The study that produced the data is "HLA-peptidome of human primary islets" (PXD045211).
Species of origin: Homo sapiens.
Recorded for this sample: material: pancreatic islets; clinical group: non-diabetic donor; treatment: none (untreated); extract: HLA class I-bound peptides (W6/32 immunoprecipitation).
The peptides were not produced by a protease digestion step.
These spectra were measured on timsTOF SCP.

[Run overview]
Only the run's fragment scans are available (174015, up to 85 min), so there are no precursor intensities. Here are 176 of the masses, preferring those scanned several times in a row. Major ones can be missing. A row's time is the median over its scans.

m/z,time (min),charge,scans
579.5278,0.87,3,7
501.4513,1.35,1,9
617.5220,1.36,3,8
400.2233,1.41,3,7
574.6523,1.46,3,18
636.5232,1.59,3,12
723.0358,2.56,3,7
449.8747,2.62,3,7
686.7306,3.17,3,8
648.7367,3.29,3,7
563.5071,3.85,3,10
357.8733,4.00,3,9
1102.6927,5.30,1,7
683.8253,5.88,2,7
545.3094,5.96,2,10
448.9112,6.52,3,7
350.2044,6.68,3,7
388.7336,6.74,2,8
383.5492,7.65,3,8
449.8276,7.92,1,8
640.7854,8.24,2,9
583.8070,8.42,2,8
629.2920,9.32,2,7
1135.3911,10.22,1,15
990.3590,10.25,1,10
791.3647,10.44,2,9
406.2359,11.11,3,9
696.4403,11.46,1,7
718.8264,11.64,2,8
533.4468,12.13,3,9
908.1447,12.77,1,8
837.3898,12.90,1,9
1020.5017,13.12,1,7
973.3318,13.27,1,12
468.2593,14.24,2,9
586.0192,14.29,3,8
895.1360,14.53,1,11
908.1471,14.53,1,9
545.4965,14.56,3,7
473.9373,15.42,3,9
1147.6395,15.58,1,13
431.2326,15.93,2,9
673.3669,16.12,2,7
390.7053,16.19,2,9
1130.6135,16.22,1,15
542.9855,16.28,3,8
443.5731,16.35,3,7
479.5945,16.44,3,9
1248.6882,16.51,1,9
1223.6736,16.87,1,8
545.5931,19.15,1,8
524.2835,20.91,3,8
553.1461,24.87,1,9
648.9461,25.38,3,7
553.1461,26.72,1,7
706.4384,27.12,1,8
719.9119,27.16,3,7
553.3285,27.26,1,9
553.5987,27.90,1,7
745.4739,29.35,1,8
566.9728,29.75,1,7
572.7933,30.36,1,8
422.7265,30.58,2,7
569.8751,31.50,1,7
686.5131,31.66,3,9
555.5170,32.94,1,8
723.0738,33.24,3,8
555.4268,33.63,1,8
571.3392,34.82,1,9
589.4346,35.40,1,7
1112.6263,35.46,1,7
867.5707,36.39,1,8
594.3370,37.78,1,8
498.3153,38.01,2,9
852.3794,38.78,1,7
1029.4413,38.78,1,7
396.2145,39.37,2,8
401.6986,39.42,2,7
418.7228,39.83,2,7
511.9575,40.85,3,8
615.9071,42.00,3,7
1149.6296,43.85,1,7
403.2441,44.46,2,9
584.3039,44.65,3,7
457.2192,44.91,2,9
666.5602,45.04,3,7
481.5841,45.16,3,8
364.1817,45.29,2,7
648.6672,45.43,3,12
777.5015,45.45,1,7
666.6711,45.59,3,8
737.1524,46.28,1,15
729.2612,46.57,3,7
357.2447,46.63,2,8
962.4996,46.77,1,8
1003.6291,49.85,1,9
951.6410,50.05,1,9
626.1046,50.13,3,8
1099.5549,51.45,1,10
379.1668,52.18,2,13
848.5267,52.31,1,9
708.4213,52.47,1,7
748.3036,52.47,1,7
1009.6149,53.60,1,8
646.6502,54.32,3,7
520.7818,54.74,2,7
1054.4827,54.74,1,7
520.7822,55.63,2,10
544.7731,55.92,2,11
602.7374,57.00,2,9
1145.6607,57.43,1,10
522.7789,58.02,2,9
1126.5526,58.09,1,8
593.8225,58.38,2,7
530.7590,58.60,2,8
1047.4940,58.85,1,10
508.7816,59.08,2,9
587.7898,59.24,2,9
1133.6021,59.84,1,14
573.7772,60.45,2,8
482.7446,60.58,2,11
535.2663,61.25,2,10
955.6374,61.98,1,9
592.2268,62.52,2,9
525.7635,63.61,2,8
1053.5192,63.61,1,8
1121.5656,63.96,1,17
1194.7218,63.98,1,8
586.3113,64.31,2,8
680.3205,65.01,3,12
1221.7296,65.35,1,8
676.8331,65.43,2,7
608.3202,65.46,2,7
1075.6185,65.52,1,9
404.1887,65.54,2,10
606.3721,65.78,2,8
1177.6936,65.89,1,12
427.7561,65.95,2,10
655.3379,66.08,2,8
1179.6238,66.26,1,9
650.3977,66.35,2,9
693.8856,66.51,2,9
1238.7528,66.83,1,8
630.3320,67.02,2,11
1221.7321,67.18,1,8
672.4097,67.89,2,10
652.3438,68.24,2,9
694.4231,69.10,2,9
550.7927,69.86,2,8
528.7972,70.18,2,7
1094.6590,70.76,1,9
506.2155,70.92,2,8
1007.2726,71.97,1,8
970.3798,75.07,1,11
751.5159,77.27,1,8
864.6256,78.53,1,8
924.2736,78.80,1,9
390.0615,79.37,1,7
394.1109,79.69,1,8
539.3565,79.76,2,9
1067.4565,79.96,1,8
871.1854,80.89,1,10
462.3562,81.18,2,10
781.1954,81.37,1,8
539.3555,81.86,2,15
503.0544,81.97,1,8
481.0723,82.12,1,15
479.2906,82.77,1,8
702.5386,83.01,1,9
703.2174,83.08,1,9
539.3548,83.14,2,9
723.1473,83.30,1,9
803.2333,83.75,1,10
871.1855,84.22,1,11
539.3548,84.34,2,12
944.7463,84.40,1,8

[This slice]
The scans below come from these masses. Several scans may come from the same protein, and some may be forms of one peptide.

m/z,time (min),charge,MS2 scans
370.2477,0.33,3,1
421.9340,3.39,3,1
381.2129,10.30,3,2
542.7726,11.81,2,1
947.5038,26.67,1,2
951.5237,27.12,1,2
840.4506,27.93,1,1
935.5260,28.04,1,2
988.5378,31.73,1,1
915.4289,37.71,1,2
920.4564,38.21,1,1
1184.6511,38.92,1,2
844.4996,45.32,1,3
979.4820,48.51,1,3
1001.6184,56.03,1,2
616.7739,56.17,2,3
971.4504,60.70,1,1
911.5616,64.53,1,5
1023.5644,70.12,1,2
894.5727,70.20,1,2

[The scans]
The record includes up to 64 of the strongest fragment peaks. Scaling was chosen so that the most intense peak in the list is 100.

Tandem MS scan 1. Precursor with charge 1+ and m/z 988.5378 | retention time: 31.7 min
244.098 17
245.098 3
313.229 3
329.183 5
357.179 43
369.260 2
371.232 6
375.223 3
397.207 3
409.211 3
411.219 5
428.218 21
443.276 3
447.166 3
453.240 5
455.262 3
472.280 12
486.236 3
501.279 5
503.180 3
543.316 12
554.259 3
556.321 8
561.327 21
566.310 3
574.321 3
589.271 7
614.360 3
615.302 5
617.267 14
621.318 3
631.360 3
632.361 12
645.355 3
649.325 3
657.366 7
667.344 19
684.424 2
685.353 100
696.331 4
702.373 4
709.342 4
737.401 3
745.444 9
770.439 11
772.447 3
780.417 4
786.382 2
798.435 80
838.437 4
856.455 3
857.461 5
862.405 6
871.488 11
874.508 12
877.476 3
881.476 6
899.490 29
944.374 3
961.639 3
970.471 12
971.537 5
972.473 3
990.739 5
Assignment: DQLAKELTA [0.99]
Protein: Chromogranin-A (CHGA, P10645)
Identified fragments: b2 (244.098) | b2 isotope (245.098) | internal-LAK (313.229) | a3 (329.183) | b3 (357.179) | internal-KEL (371.232) | b4 (428.218) | internal-KELT (472.280) | y5-H2O (543.316) | b5 (556.321) | y5 (561.327) | y6-H2O (614.360) | y6 (632.361) | a6 (657.366) | b6-H2O (667.344) | b6 (685.353) | y7 (745.444) | a7 (770.439) | b7-H2O (780.417) | b7 (798.435) | a8 (871.488) | b8-H2O (881.476) | b8 (899.490) | p-NH3 (971.537)

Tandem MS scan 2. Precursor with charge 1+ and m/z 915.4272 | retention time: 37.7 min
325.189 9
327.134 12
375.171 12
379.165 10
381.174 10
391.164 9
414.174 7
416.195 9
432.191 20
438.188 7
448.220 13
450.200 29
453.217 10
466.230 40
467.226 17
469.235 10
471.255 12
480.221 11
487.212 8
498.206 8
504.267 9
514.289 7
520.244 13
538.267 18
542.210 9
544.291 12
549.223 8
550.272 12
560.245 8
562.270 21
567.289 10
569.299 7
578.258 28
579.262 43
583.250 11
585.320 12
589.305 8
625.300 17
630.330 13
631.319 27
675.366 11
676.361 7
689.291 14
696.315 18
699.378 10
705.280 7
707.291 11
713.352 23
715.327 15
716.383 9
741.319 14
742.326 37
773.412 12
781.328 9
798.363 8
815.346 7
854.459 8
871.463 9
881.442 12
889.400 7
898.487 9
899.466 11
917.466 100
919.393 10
Assignment: GSFSAQYGV [0.99]
Protein: TOX high mobility group box family member 4 (TOX4, O94842)
Identified fragments: b4 (379.165) | b5-H2O (432.191) | y4-H2O (448.220) | b5 (450.200) | y4 (466.230) | y4 isotope (467.226) | y5-NH3 (520.244) | a6 (550.272) | b6-H2O (560.245) | b6 (578.258) | b7 (741.319) | b8-NH3 (781.328)

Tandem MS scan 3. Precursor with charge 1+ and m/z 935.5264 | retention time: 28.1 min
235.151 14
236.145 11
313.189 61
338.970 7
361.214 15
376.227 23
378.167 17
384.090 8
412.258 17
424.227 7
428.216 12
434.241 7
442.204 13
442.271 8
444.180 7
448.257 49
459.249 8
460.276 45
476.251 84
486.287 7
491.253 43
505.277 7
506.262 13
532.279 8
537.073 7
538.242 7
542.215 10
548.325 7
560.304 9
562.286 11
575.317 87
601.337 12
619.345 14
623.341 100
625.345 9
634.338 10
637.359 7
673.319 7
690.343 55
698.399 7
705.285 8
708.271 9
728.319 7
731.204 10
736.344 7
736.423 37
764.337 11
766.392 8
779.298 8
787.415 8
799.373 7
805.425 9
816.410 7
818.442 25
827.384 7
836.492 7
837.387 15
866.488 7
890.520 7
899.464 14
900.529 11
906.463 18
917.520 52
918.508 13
Assignment: AQIYVDKV [0.99]
Protein: Interferon-induced protein with tetratricopeptide repeats 3 (IFIT3, O14879)
Identified fragments: b3 (313.189) | y3 (361.214) | internal-IYV (376.227) | internal-YVD (378.167) | y4-H2O (442.271) | a4 (448.257) | y4 (460.276) | b4 (476.251) | internal-IYVD (491.253) | internal-YVDK (506.262) | b5 (575.317) | y5 (623.341) | b6-NH3 (673.319) | b6 (690.343) | y6 (736.423) | b7 (818.442) | p-H2O (917.520) | p-NH3 (918.508)

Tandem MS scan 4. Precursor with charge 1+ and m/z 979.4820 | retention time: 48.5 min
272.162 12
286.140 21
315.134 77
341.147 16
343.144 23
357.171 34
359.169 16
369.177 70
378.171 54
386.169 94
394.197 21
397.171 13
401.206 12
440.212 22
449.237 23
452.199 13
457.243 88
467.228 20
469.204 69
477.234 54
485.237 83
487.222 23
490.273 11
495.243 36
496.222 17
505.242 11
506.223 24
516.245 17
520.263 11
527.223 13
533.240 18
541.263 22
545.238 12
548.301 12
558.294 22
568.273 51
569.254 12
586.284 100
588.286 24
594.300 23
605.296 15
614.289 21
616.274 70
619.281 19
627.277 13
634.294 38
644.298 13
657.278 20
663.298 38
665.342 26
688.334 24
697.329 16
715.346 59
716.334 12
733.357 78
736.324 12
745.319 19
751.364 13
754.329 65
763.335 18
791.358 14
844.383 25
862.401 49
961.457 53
Assignment: AQDAVTFEV [0.99]
Protein: Nuclear receptor subfamily 0 group B member 2 (NR0B2, Q15466)
Identified fragments: internal-AVT (272.162) | internal-DAV (286.140) | b3 (315.134) | internal-TFE (378.171) | b4 (386.169) | y3 (394.197) | a5 (457.243) | b5-H2O (467.228) | y4-H2O (477.234) | b5 (485.237) | y4 (495.243) | a6 (558.294) | b6-H2O (568.273) | b6-NH3 (569.254) | b6 (586.284) | y5 (594.300) | y6 (665.342) | b7-H2O (715.346) | b7-NH3 (716.334) | b7 (733.357) | b8-H2O (844.383) | b8 (862.401) | p-H2O (961.457)

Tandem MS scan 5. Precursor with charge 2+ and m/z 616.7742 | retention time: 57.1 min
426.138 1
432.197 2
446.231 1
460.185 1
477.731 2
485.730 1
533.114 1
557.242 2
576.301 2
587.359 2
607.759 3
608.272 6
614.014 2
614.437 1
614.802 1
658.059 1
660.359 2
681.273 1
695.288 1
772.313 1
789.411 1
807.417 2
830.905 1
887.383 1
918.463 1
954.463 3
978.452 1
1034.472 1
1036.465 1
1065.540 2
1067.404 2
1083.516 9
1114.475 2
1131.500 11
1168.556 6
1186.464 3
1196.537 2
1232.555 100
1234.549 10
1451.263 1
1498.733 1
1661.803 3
Assignment: TPFKWFM(+15.99)EM [0.99]
Protein: Putative phosphatidylinositol 4-kinase alpha-like protein P2 (PI4KAP2, A4QPH2) (or a close relative)
Identified fragments: y3 (426.138) | b7++ (477.731) | y8-H2O++ (557.242) | p-H2O++ (607.759) | p-NH3++ (608.272) | b5 (660.359) | y5-CH4SO (695.288) | b6-H2O (789.411) | b6 (807.417) | y6 (887.383) | b7 (954.463) | y7 (1034.472) | b8 (1083.516) | y8-NH3 (1114.475) | y8 (1131.500) | p (1232.555)

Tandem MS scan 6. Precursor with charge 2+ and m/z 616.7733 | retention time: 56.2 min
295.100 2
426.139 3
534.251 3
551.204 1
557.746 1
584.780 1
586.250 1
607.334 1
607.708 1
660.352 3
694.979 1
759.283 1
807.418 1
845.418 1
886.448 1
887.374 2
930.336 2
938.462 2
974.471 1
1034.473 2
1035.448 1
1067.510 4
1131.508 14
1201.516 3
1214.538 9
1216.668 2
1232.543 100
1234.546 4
Same precursor as scan 5. A modification may sit on another residue here, which would move the fragments between the two sites. Shared peaks include scan 5's b5, b6, y3, y6, y7 and y8.
Assignment: TPFKWFMEM(+15.99) [0.90]
Protein: Putative phosphatidylinositol 4-kinase alpha-like protein P2 (PI4KAP2, A4QPH2) (or a close relative)
Identified fragments: y2 (295.100) | y3 (426.139) | b8++ (534.251) | y8-NH3++ (557.746) | p-CH4SO++ (584.780) | b5 (660.352) | y5 (759.283) | b6 (807.418) | y6 (887.374) | b7 (938.462) | y7 (1034.473) | b8 (1067.510) | y8 (1131.508) | p (1232.543)

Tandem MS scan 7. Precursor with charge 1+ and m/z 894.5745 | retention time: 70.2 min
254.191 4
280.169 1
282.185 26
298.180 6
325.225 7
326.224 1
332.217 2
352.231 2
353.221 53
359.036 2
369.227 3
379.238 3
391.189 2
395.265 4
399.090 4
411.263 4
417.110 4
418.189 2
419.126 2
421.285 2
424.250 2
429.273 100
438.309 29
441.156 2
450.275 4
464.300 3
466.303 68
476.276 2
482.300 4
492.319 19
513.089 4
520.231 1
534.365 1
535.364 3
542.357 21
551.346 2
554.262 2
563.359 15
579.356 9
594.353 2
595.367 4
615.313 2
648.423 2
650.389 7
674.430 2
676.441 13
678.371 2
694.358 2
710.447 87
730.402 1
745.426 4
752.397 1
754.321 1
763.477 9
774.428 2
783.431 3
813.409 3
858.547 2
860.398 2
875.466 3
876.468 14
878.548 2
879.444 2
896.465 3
Assignment: ALPALPISI [0.99]
Protein: Presenilin-1 (PSEN1, P49768) (or a close relative)
Identified fragments: a3 (254.191) | internal-PIS-H2O (280.169) | b3 (282.185) | internal-PIS (298.180) | a4 (325.225) | a4 isotope (326.224) | y3 (332.217) | b4 (353.221) | internal-PALP (379.238) | internal-LPAL (395.265) | y4-H2O (411.263) | y4 (429.273) | a5 (438.309) | b5 (466.303) | internal-PALPI (492.319) | a6 (535.364) | y5 (542.357) | b6 (563.359) | internal-PALPIS (579.356) | b7 (676.441) | y7 (710.447) | b8 (763.477)

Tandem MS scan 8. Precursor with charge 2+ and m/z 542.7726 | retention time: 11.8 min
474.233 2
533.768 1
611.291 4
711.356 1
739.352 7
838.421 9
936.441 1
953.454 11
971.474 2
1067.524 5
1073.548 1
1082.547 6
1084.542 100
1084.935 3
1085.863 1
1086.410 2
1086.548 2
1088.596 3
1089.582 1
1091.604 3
Assignment: RTSEHQVDL [0.99]
Protein: Rho guanine nucleotide exchange factor 28 (ARHGEF28, Q8N1W1)
Identified fragments: b4 (474.233) | p-H2O++ (533.768) | b5 (611.291) | a6 (711.356) | b6 (739.352) | b7 (838.421) | b8 (953.454) | p (1084.542)

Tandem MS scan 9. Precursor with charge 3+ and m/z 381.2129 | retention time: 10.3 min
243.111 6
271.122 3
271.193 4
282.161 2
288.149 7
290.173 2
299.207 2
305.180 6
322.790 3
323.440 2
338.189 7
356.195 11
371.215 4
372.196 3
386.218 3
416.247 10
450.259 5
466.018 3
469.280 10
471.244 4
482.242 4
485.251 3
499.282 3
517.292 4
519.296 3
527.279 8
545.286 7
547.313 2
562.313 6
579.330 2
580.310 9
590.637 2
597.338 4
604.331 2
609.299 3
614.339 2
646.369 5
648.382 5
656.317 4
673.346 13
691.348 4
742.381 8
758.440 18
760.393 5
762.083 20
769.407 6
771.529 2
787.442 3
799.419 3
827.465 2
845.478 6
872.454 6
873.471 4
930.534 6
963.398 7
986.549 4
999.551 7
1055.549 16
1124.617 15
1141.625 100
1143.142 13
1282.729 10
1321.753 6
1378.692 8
Assignment: RMKEQILSH [0.99]
Protein: LON peptidase N-terminal domain and RING finger protein 2 (LONRF2, Q1L5Z9)
Identified fragments: y2 (243.111) | b2-NH3 (271.122) | b2 (288.149) | y5-H2O++ (290.173) | y3-H2O (338.189) | y3 (356.195) | b3 (416.247) | b7++ (450.259) | y4 (469.280) | internal-KEQI (499.282) | a4 (517.292) | b4-H2O (527.279) | b4 (545.286) | y5-H2O (579.330) | y5-NH3 (580.310) | y5 (597.338) | b5-NH3 (656.317) | b5 (673.346) | b6-NH3 (769.407) | b8 (986.549) | p (1141.625)

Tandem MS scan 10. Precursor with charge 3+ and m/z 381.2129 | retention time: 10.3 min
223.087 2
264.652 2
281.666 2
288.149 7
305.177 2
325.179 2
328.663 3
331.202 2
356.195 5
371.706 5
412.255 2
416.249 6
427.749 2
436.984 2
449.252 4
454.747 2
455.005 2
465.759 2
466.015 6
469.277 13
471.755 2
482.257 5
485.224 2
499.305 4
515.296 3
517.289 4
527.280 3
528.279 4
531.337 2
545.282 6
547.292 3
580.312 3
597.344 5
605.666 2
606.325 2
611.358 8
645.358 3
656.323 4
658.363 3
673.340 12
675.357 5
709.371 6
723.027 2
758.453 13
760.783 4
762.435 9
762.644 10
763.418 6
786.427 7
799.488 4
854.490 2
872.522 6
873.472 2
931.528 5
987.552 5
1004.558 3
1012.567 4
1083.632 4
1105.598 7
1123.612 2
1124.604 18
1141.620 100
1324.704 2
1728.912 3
Same precursor as scan 9 and at about the same time. Shared peaks include that scan's b2, b3, b4, b5, y3, y4 and y5.
Assignment: RMKEQILSH [0.99]
Protein: LON peptidase N-terminal domain and RING finger protein 2 (LONRF2, Q1L5Z9)
Identified fragments: b2 (288.149) | b5-NH3++ (328.663) | y3 (356.195) | b3 (416.249) | y7++ (427.749) | y4 (469.277) | a4 (517.289) | b4-H2O (527.280) | b4-NH3 (528.279) | b4 (545.282) | y5-NH3 (580.312) | y5 (597.344) | a5 (645.358) | b5-NH3 (656.323) | b5 (673.340) | y6-NH3 (709.371) | b6 (786.427) | y7 (854.490) | p (1141.620)

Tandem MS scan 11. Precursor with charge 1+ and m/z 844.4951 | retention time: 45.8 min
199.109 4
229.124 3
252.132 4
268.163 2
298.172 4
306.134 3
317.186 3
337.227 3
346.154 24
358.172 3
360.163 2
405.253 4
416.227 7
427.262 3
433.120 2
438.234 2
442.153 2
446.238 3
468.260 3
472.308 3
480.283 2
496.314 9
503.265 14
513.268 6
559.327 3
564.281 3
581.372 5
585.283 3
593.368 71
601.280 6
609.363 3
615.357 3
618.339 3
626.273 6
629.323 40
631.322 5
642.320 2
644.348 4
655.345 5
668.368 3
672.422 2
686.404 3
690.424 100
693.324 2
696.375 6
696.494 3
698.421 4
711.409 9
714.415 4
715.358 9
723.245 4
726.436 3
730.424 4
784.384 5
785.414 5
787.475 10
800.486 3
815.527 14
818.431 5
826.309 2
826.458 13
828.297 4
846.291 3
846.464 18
Assignment: GPPPPGPIL [0.90] or PGPPPLPGL [0.05]
More than one sequence is compatible with the scan.
Protein: Mediator of RNA polymerase II transcription subunit 25 (MED25, Q71SY5)
Identified fragments under the best match: b3 (252.132) | internal-GPI (268.163) | b5 (446.238) | y5 (496.314) | b6 (503.265) | internal-PPPGPI (559.327) | y6 (593.368) | y7 (690.424) | y8 (787.475)

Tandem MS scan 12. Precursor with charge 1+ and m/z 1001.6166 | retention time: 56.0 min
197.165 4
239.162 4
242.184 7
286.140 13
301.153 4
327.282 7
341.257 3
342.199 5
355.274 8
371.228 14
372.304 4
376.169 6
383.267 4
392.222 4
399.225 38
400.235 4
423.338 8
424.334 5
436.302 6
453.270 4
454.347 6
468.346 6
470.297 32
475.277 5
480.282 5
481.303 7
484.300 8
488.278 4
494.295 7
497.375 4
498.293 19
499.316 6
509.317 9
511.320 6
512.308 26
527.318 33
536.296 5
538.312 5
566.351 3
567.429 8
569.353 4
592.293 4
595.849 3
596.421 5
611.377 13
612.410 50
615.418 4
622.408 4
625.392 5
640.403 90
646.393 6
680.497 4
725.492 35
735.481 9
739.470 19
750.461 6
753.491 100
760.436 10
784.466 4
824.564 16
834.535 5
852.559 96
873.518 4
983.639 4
Assignment: KIIDGLLVM [0.99]
Protein: Peptidyl-prolyl cis-trans isomerase H (PPIH, O43447)
Identified fragments: b2 (242.184) | internal-IDG (286.140) | a3 (327.282) | internal-IID (342.199) | b3 (355.274) | internal-GLLV (383.267) | internal-IIDG (399.225) | internal-IIDG isotope (400.235) | b4-NH3 (453.270) | b4 (470.297) | b5-H2O (509.317) | b5 (527.318) | a6 (612.410) | b6-H2O (622.408) | b6 (640.403) | a7 (725.492) | b7-H2O (735.481) | b7 (753.491) | y7 (760.436) | a8 (824.564) | b8-H2O (834.535) | b8 (852.559) | y8 (873.518)

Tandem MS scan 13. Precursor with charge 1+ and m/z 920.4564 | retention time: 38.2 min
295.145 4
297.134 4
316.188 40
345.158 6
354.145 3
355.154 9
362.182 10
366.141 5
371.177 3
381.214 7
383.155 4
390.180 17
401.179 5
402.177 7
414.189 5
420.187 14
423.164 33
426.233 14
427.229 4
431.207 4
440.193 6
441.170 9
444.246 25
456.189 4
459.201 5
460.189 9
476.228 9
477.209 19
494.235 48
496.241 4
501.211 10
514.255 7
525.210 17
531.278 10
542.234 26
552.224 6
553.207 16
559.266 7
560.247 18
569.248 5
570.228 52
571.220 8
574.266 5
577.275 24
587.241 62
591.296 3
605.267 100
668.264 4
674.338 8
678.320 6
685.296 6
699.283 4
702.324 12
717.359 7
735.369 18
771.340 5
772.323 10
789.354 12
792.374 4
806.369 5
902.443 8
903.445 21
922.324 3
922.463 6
Assignment: GQGFSQPSL [0.99]
Protein: Prolyl endopeptidase-like (PREPL, Q4J6C6)
Identified fragments: y3 (316.188) | a4 (362.182) | b4 (390.180) | internal-QGFS (420.187) | y4-H2O (426.233) | y4-H2O isotope (427.229) | y4 (444.246) | b5-H2O (459.201) | b5-NH3 (460.189) | b5 (477.209) | y5-NH3 (514.255) | y5 (531.278) | a6 (577.275) | b6 (605.267) | b7-NH3 (685.296) | b7 (702.324) | y7-H2O (717.359) | y7 (735.369) | b8-H2O (771.340) | b8-NH3 (772.323) | b8 (789.354) | p-H2O (902.443)

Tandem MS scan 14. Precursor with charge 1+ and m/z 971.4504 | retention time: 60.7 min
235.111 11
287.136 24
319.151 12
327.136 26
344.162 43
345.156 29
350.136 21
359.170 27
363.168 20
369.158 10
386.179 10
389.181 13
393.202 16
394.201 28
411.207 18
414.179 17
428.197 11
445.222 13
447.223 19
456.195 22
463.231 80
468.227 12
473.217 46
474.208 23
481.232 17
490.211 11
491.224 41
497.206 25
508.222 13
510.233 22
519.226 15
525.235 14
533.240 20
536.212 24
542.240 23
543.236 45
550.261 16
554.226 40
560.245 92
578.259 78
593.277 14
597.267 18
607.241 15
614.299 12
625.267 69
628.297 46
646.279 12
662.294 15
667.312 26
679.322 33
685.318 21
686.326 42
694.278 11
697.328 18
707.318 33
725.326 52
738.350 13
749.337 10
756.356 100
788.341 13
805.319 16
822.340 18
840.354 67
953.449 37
Assignment: SQAGFSFDL [0.95]
Protein: Cation-independent mannose-6-phosphate receptor (IGF2R, P11717)
Identified fragments: internal-FS (235.111) | b3 (287.136) | b4-NH3 (327.136) | b4 (344.162) | internal-SFD (350.136) | internal-AGFS (363.168) | y3 (394.201) | a5 (463.231) | b5-H2O (473.217) | b5-NH3 (474.208) | y4 (481.232) | b5 (491.224) | internal-FSFD (497.206) | a6 (550.261) | b6-H2O (560.245) | b6 (578.259) | y5 (628.297) | y6-H2O (667.312) | y6 (685.318) | a7 (697.328) | b7-H2O (707.318) | b7 (725.326) | y7-H2O (738.350) | y7 (756.356) | b8-H2O (822.340) | b8 (840.354) | p-H2O (953.449)

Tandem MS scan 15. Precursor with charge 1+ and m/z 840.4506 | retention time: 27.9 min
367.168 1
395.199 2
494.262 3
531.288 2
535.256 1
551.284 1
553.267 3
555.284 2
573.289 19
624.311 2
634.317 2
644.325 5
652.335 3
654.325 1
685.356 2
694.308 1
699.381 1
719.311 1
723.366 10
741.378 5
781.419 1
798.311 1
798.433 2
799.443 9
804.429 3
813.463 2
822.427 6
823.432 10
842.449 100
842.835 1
Assignment: VPAPEGTAV [0.99]
Protein: Microtubule-actin cross-linking factor 1, isoforms 6/7 (MACF1, O94854)
Identified fragments: internal-PAPE (395.199) | b5 (494.262) | b6 (551.284) | internal-PAPEGT (553.267) | y6-H2O (555.284) | y6 (573.289) | b7-H2O (634.317) | y7 (644.325) | b7 (652.335) | b8 (723.366) | y8 (741.378)

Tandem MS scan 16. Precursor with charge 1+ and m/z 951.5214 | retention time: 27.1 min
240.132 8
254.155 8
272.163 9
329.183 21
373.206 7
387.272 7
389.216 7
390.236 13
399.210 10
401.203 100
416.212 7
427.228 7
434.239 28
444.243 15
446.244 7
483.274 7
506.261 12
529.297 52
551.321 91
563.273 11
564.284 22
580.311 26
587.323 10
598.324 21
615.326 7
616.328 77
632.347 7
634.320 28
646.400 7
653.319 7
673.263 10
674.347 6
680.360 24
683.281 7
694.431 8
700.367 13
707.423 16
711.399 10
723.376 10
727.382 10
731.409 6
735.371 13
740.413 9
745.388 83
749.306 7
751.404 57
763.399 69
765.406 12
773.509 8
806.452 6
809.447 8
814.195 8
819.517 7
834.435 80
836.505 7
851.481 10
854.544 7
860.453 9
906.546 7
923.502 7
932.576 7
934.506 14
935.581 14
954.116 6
Assignment: TVAEKSFAV [0.99]
Protein: Importin-4 (IPO4, Q8TEX9)
Identified fragments: b3 (272.163) | internal-AEK (329.183) | a4 (373.206) | b4 (401.203) | internal-AEKS (416.212) | internal-KSFA (434.239) | b5 (529.297) | y5 (551.321) | b6-H2O (598.324) | b6 (616.328) | y6 (680.360) | b7-H2O (745.388) | y7 (751.404) | b7 (763.399) | a8 (806.452) | b8 (834.435)

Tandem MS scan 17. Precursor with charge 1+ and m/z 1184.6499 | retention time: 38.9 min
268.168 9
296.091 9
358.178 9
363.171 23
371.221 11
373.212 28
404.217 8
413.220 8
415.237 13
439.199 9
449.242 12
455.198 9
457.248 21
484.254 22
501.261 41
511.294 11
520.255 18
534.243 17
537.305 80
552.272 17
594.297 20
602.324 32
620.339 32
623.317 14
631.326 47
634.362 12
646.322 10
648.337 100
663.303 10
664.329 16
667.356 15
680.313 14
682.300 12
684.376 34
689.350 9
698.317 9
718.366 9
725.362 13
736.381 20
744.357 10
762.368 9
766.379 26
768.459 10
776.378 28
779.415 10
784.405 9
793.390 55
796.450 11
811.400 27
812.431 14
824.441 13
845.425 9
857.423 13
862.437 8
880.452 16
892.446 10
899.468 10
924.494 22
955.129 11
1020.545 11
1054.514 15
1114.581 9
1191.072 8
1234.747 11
Assignment: ATLSQFYINK [0.99]
Protein: KIF-binding protein (KIFBP, Q96EK5)
Identified fragments: internal-SQF (363.171) | b4 (373.212) | internal-QFY (439.199) | b5 (501.261) | y4 (537.305) | a6 (620.339) | b6 (648.337) | y5-NH3 (667.356) | y5 (684.376) | b7-H2O (793.390) | b7 (811.400) | y6 (812.431) | y7 (899.468) | b8 (924.494)

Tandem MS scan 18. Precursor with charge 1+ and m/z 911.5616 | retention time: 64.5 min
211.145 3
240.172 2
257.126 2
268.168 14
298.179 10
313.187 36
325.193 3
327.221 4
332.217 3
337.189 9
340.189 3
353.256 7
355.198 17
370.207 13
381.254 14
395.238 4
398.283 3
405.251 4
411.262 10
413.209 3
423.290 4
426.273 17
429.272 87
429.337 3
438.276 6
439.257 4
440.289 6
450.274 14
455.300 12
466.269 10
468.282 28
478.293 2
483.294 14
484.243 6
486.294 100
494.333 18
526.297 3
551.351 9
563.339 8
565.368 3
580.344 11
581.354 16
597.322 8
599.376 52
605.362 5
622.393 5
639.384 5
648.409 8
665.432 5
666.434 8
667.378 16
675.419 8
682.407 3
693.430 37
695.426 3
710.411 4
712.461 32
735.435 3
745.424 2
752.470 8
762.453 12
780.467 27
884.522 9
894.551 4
Assignment: AQILGPLSI [0.99]
Protein: Ubiquitin-associated domain-containing protein 2 (UBAC2, Q8NBM4)
Identified fragments: internal-PL (211.145) | internal-LGP (268.168) | internal-PLS (298.179) | b3 (313.187) | y3 (332.217) | internal-GPLS (355.198) | internal-ILGP (381.254) | a4 (398.283) | y4-H2O (411.262) | b4 (426.273) | y4 (429.272) | a5 (455.300) | b5-NH3 (466.269) | y5-H2O (468.282) | b5 (483.294) | y5 (486.294) | b6 (580.344) | y6 (599.376) | a7 (665.432) | b7-H2O (675.419) | b7 (693.430) | y7 (712.461) | a8 (752.470) | b8-H2O (762.453) | b8 (780.467)

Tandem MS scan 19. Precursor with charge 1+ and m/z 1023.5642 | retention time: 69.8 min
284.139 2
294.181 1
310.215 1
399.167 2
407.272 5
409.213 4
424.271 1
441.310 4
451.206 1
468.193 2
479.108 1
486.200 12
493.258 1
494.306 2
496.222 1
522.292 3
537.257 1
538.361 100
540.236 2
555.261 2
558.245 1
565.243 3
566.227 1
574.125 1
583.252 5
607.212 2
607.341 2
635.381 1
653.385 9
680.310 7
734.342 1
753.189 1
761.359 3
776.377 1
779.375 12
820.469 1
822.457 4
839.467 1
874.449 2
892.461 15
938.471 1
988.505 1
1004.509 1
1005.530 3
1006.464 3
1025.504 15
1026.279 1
Assignment: SPWDPPVLI [0.99]
Protein: Prolyl endopeptidase-like (PREPL, Q4J6C6)
Identified fragments: internal-PW (284.139) | internal-PPV (294.181) | internal-PVL (310.215) | internal-PWD (399.167) | internal-PPVL (407.272) | internal-DPPV (409.213) | y4 (441.310) | b4-H2O (468.193) | b4 (486.200) | internal-PWDP (496.222) | y5 (538.361) | a5 (555.261) | b5-H2O (565.243) | b5 (583.252) | y6-H2O (635.381) | y6 (653.385) | b6 (680.310) | b7-H2O (761.359) | b7 (779.375) | y7 (839.467) | b8-H2O (874.449) | b8 (892.461)

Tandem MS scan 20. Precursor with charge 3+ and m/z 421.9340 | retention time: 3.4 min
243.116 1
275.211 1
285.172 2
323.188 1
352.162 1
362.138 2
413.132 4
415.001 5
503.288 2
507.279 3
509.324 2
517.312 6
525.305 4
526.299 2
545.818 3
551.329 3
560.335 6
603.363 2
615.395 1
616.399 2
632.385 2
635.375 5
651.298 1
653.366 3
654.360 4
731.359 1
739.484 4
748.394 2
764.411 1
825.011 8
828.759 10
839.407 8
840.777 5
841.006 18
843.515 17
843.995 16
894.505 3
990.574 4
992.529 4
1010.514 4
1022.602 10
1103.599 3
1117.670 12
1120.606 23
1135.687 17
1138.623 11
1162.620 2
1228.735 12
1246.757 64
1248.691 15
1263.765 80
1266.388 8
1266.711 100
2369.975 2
Assignment: KLKIQQSYKK [0.90]
Protein: Thyroid transcription factor 1-associated protein 26 (CCDC59, Q9P031)
Identified fragments: y2 (275.211) | y8-NH3++ (503.288) | y4 (525.305) | y4 isotope (526.299) | y5 (653.366) | b6 (739.484) | y7 (894.505) | y8 (1022.602) | b9 (1117.670) | y9 (1135.687) | p (1263.765)

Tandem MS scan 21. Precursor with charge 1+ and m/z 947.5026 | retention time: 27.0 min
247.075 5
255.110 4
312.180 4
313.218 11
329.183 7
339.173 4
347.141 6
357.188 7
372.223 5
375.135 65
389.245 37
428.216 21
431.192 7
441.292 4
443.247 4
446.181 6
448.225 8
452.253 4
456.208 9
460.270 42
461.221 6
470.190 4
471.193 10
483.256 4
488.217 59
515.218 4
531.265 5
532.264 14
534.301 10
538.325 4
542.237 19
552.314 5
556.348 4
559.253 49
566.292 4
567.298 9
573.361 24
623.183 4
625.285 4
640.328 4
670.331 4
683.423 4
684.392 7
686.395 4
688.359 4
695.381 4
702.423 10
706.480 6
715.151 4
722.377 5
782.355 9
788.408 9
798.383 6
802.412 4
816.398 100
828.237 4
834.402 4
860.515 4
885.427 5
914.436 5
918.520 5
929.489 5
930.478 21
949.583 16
Assignment: MDQLAKEL [0.99]
Protein: Chromogranin-A (CHGA, P10645)
Identified fragments: b2 (247.075) | internal-LAK (313.218) | internal-AKE (329.183) | a3 (347.141) | b3 (375.135) | y3 (389.245) | internal-DQLA (428.216) | y4-NH3 (443.247) | y4 (460.270) | b4-NH3 (471.193) | b4 (488.217) | a5 (531.265) | b5-NH3 (542.237) | y5-NH3 (556.348) | b5 (559.253) | y5 (573.361) | b6-NH3 (670.331) | y6-H2O (683.423) | y6-NH3 (684.392) | a7 (788.408) | b7-H2O (798.383) | b7 (816.398) | p-H2O (929.489) | p-NH3 (930.478)

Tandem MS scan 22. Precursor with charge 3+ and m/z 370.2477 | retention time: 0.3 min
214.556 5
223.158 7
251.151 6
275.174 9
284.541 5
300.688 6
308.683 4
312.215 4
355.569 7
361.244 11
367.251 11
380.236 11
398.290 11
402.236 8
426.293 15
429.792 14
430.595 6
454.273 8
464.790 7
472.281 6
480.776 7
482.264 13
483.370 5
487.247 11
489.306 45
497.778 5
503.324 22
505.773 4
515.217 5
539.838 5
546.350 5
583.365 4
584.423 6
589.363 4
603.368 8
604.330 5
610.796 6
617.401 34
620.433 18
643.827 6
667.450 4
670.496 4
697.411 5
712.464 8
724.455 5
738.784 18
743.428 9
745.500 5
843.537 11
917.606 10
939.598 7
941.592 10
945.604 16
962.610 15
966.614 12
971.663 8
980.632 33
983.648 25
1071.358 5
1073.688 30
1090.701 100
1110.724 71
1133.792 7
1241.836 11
Assignment: HLLKKTLQK [0.95]
Protein: Heterochromatin protein 1-binding protein 3 (HP1BP3, Q5SSJ5)
Identified fragments: a2 (223.158) | b2 (251.151) | y2 (275.174) | y5-NH3++ (300.688) | b6++ (361.244) | y7++ (429.792) | y4-NH3 (472.281) | internal-LLKK (483.370) | y4 (489.306) | y5 (617.401) | b5 (620.433) | y6 (745.500) | b8-NH3 (945.604) | b8 (962.610) | y8 (971.663)

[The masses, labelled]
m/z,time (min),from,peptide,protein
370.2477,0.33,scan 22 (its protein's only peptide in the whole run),HLLKKTLQK,HP1BP3 (rests on one peptide)
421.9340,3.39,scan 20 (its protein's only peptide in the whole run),KLKIQQSYKK,CCDC59 (rests on one peptide)
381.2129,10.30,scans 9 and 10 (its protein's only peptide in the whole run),RMKEQILSH,LONRF2 (rests on one peptide)
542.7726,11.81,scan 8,RTSEHQVDL,ARHGEF28
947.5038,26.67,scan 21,MDQLAKEL,CHGA
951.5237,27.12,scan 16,TVAEKSFAV,IPO4
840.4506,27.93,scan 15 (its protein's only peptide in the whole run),VPAPEGTAV,MACF1 (rests on one peptide)
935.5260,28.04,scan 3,AQIYVDKV,IFIT3
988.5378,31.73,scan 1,DQLAKELTA,CHGA
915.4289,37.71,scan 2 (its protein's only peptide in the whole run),GSFSAQYGV,TOX4 (rests on one peptide)
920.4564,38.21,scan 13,GQGFSQPSL,PREPL
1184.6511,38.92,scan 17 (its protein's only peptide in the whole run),ATLSQFYINK,KIFBP (rests on one peptide)
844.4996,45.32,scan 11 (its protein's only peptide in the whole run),GPPPPGPIL,MED25 (rests on one peptide)
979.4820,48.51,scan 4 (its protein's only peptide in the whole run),AQDAVTFEV,NR0B2 (rests on one peptide)
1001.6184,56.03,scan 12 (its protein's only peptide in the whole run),KIIDGLLVM,PPIH (rests on one peptide)
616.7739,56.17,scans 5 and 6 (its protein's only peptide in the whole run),TPFKWFM(+15.99)EM,PI4KAP2 (or a close relative) (rests on one peptide)
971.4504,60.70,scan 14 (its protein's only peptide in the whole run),SQAGFSFDL,IGF2R (rests on one peptide)
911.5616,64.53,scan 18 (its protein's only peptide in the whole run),AQILGPLSI,UBAC2 (rests on one peptide)
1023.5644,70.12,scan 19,SPWDPPVLI,PREPL
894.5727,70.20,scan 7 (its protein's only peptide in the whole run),ALPALPISI,PSEN1 (or a close relative) (rests on one peptide)

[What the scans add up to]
- Scans 1 and 21: 2 peptides of Chromogranin-A (CHGA, P10645). These scans cover residues 345-354 of its 457 residues.
- Scans 13 and 19: 2 peptides of Prolyl endopeptidase-like (PREPL, Q4J6C6). These scans cover residues 284-292 and 544-552 of its 727 residues.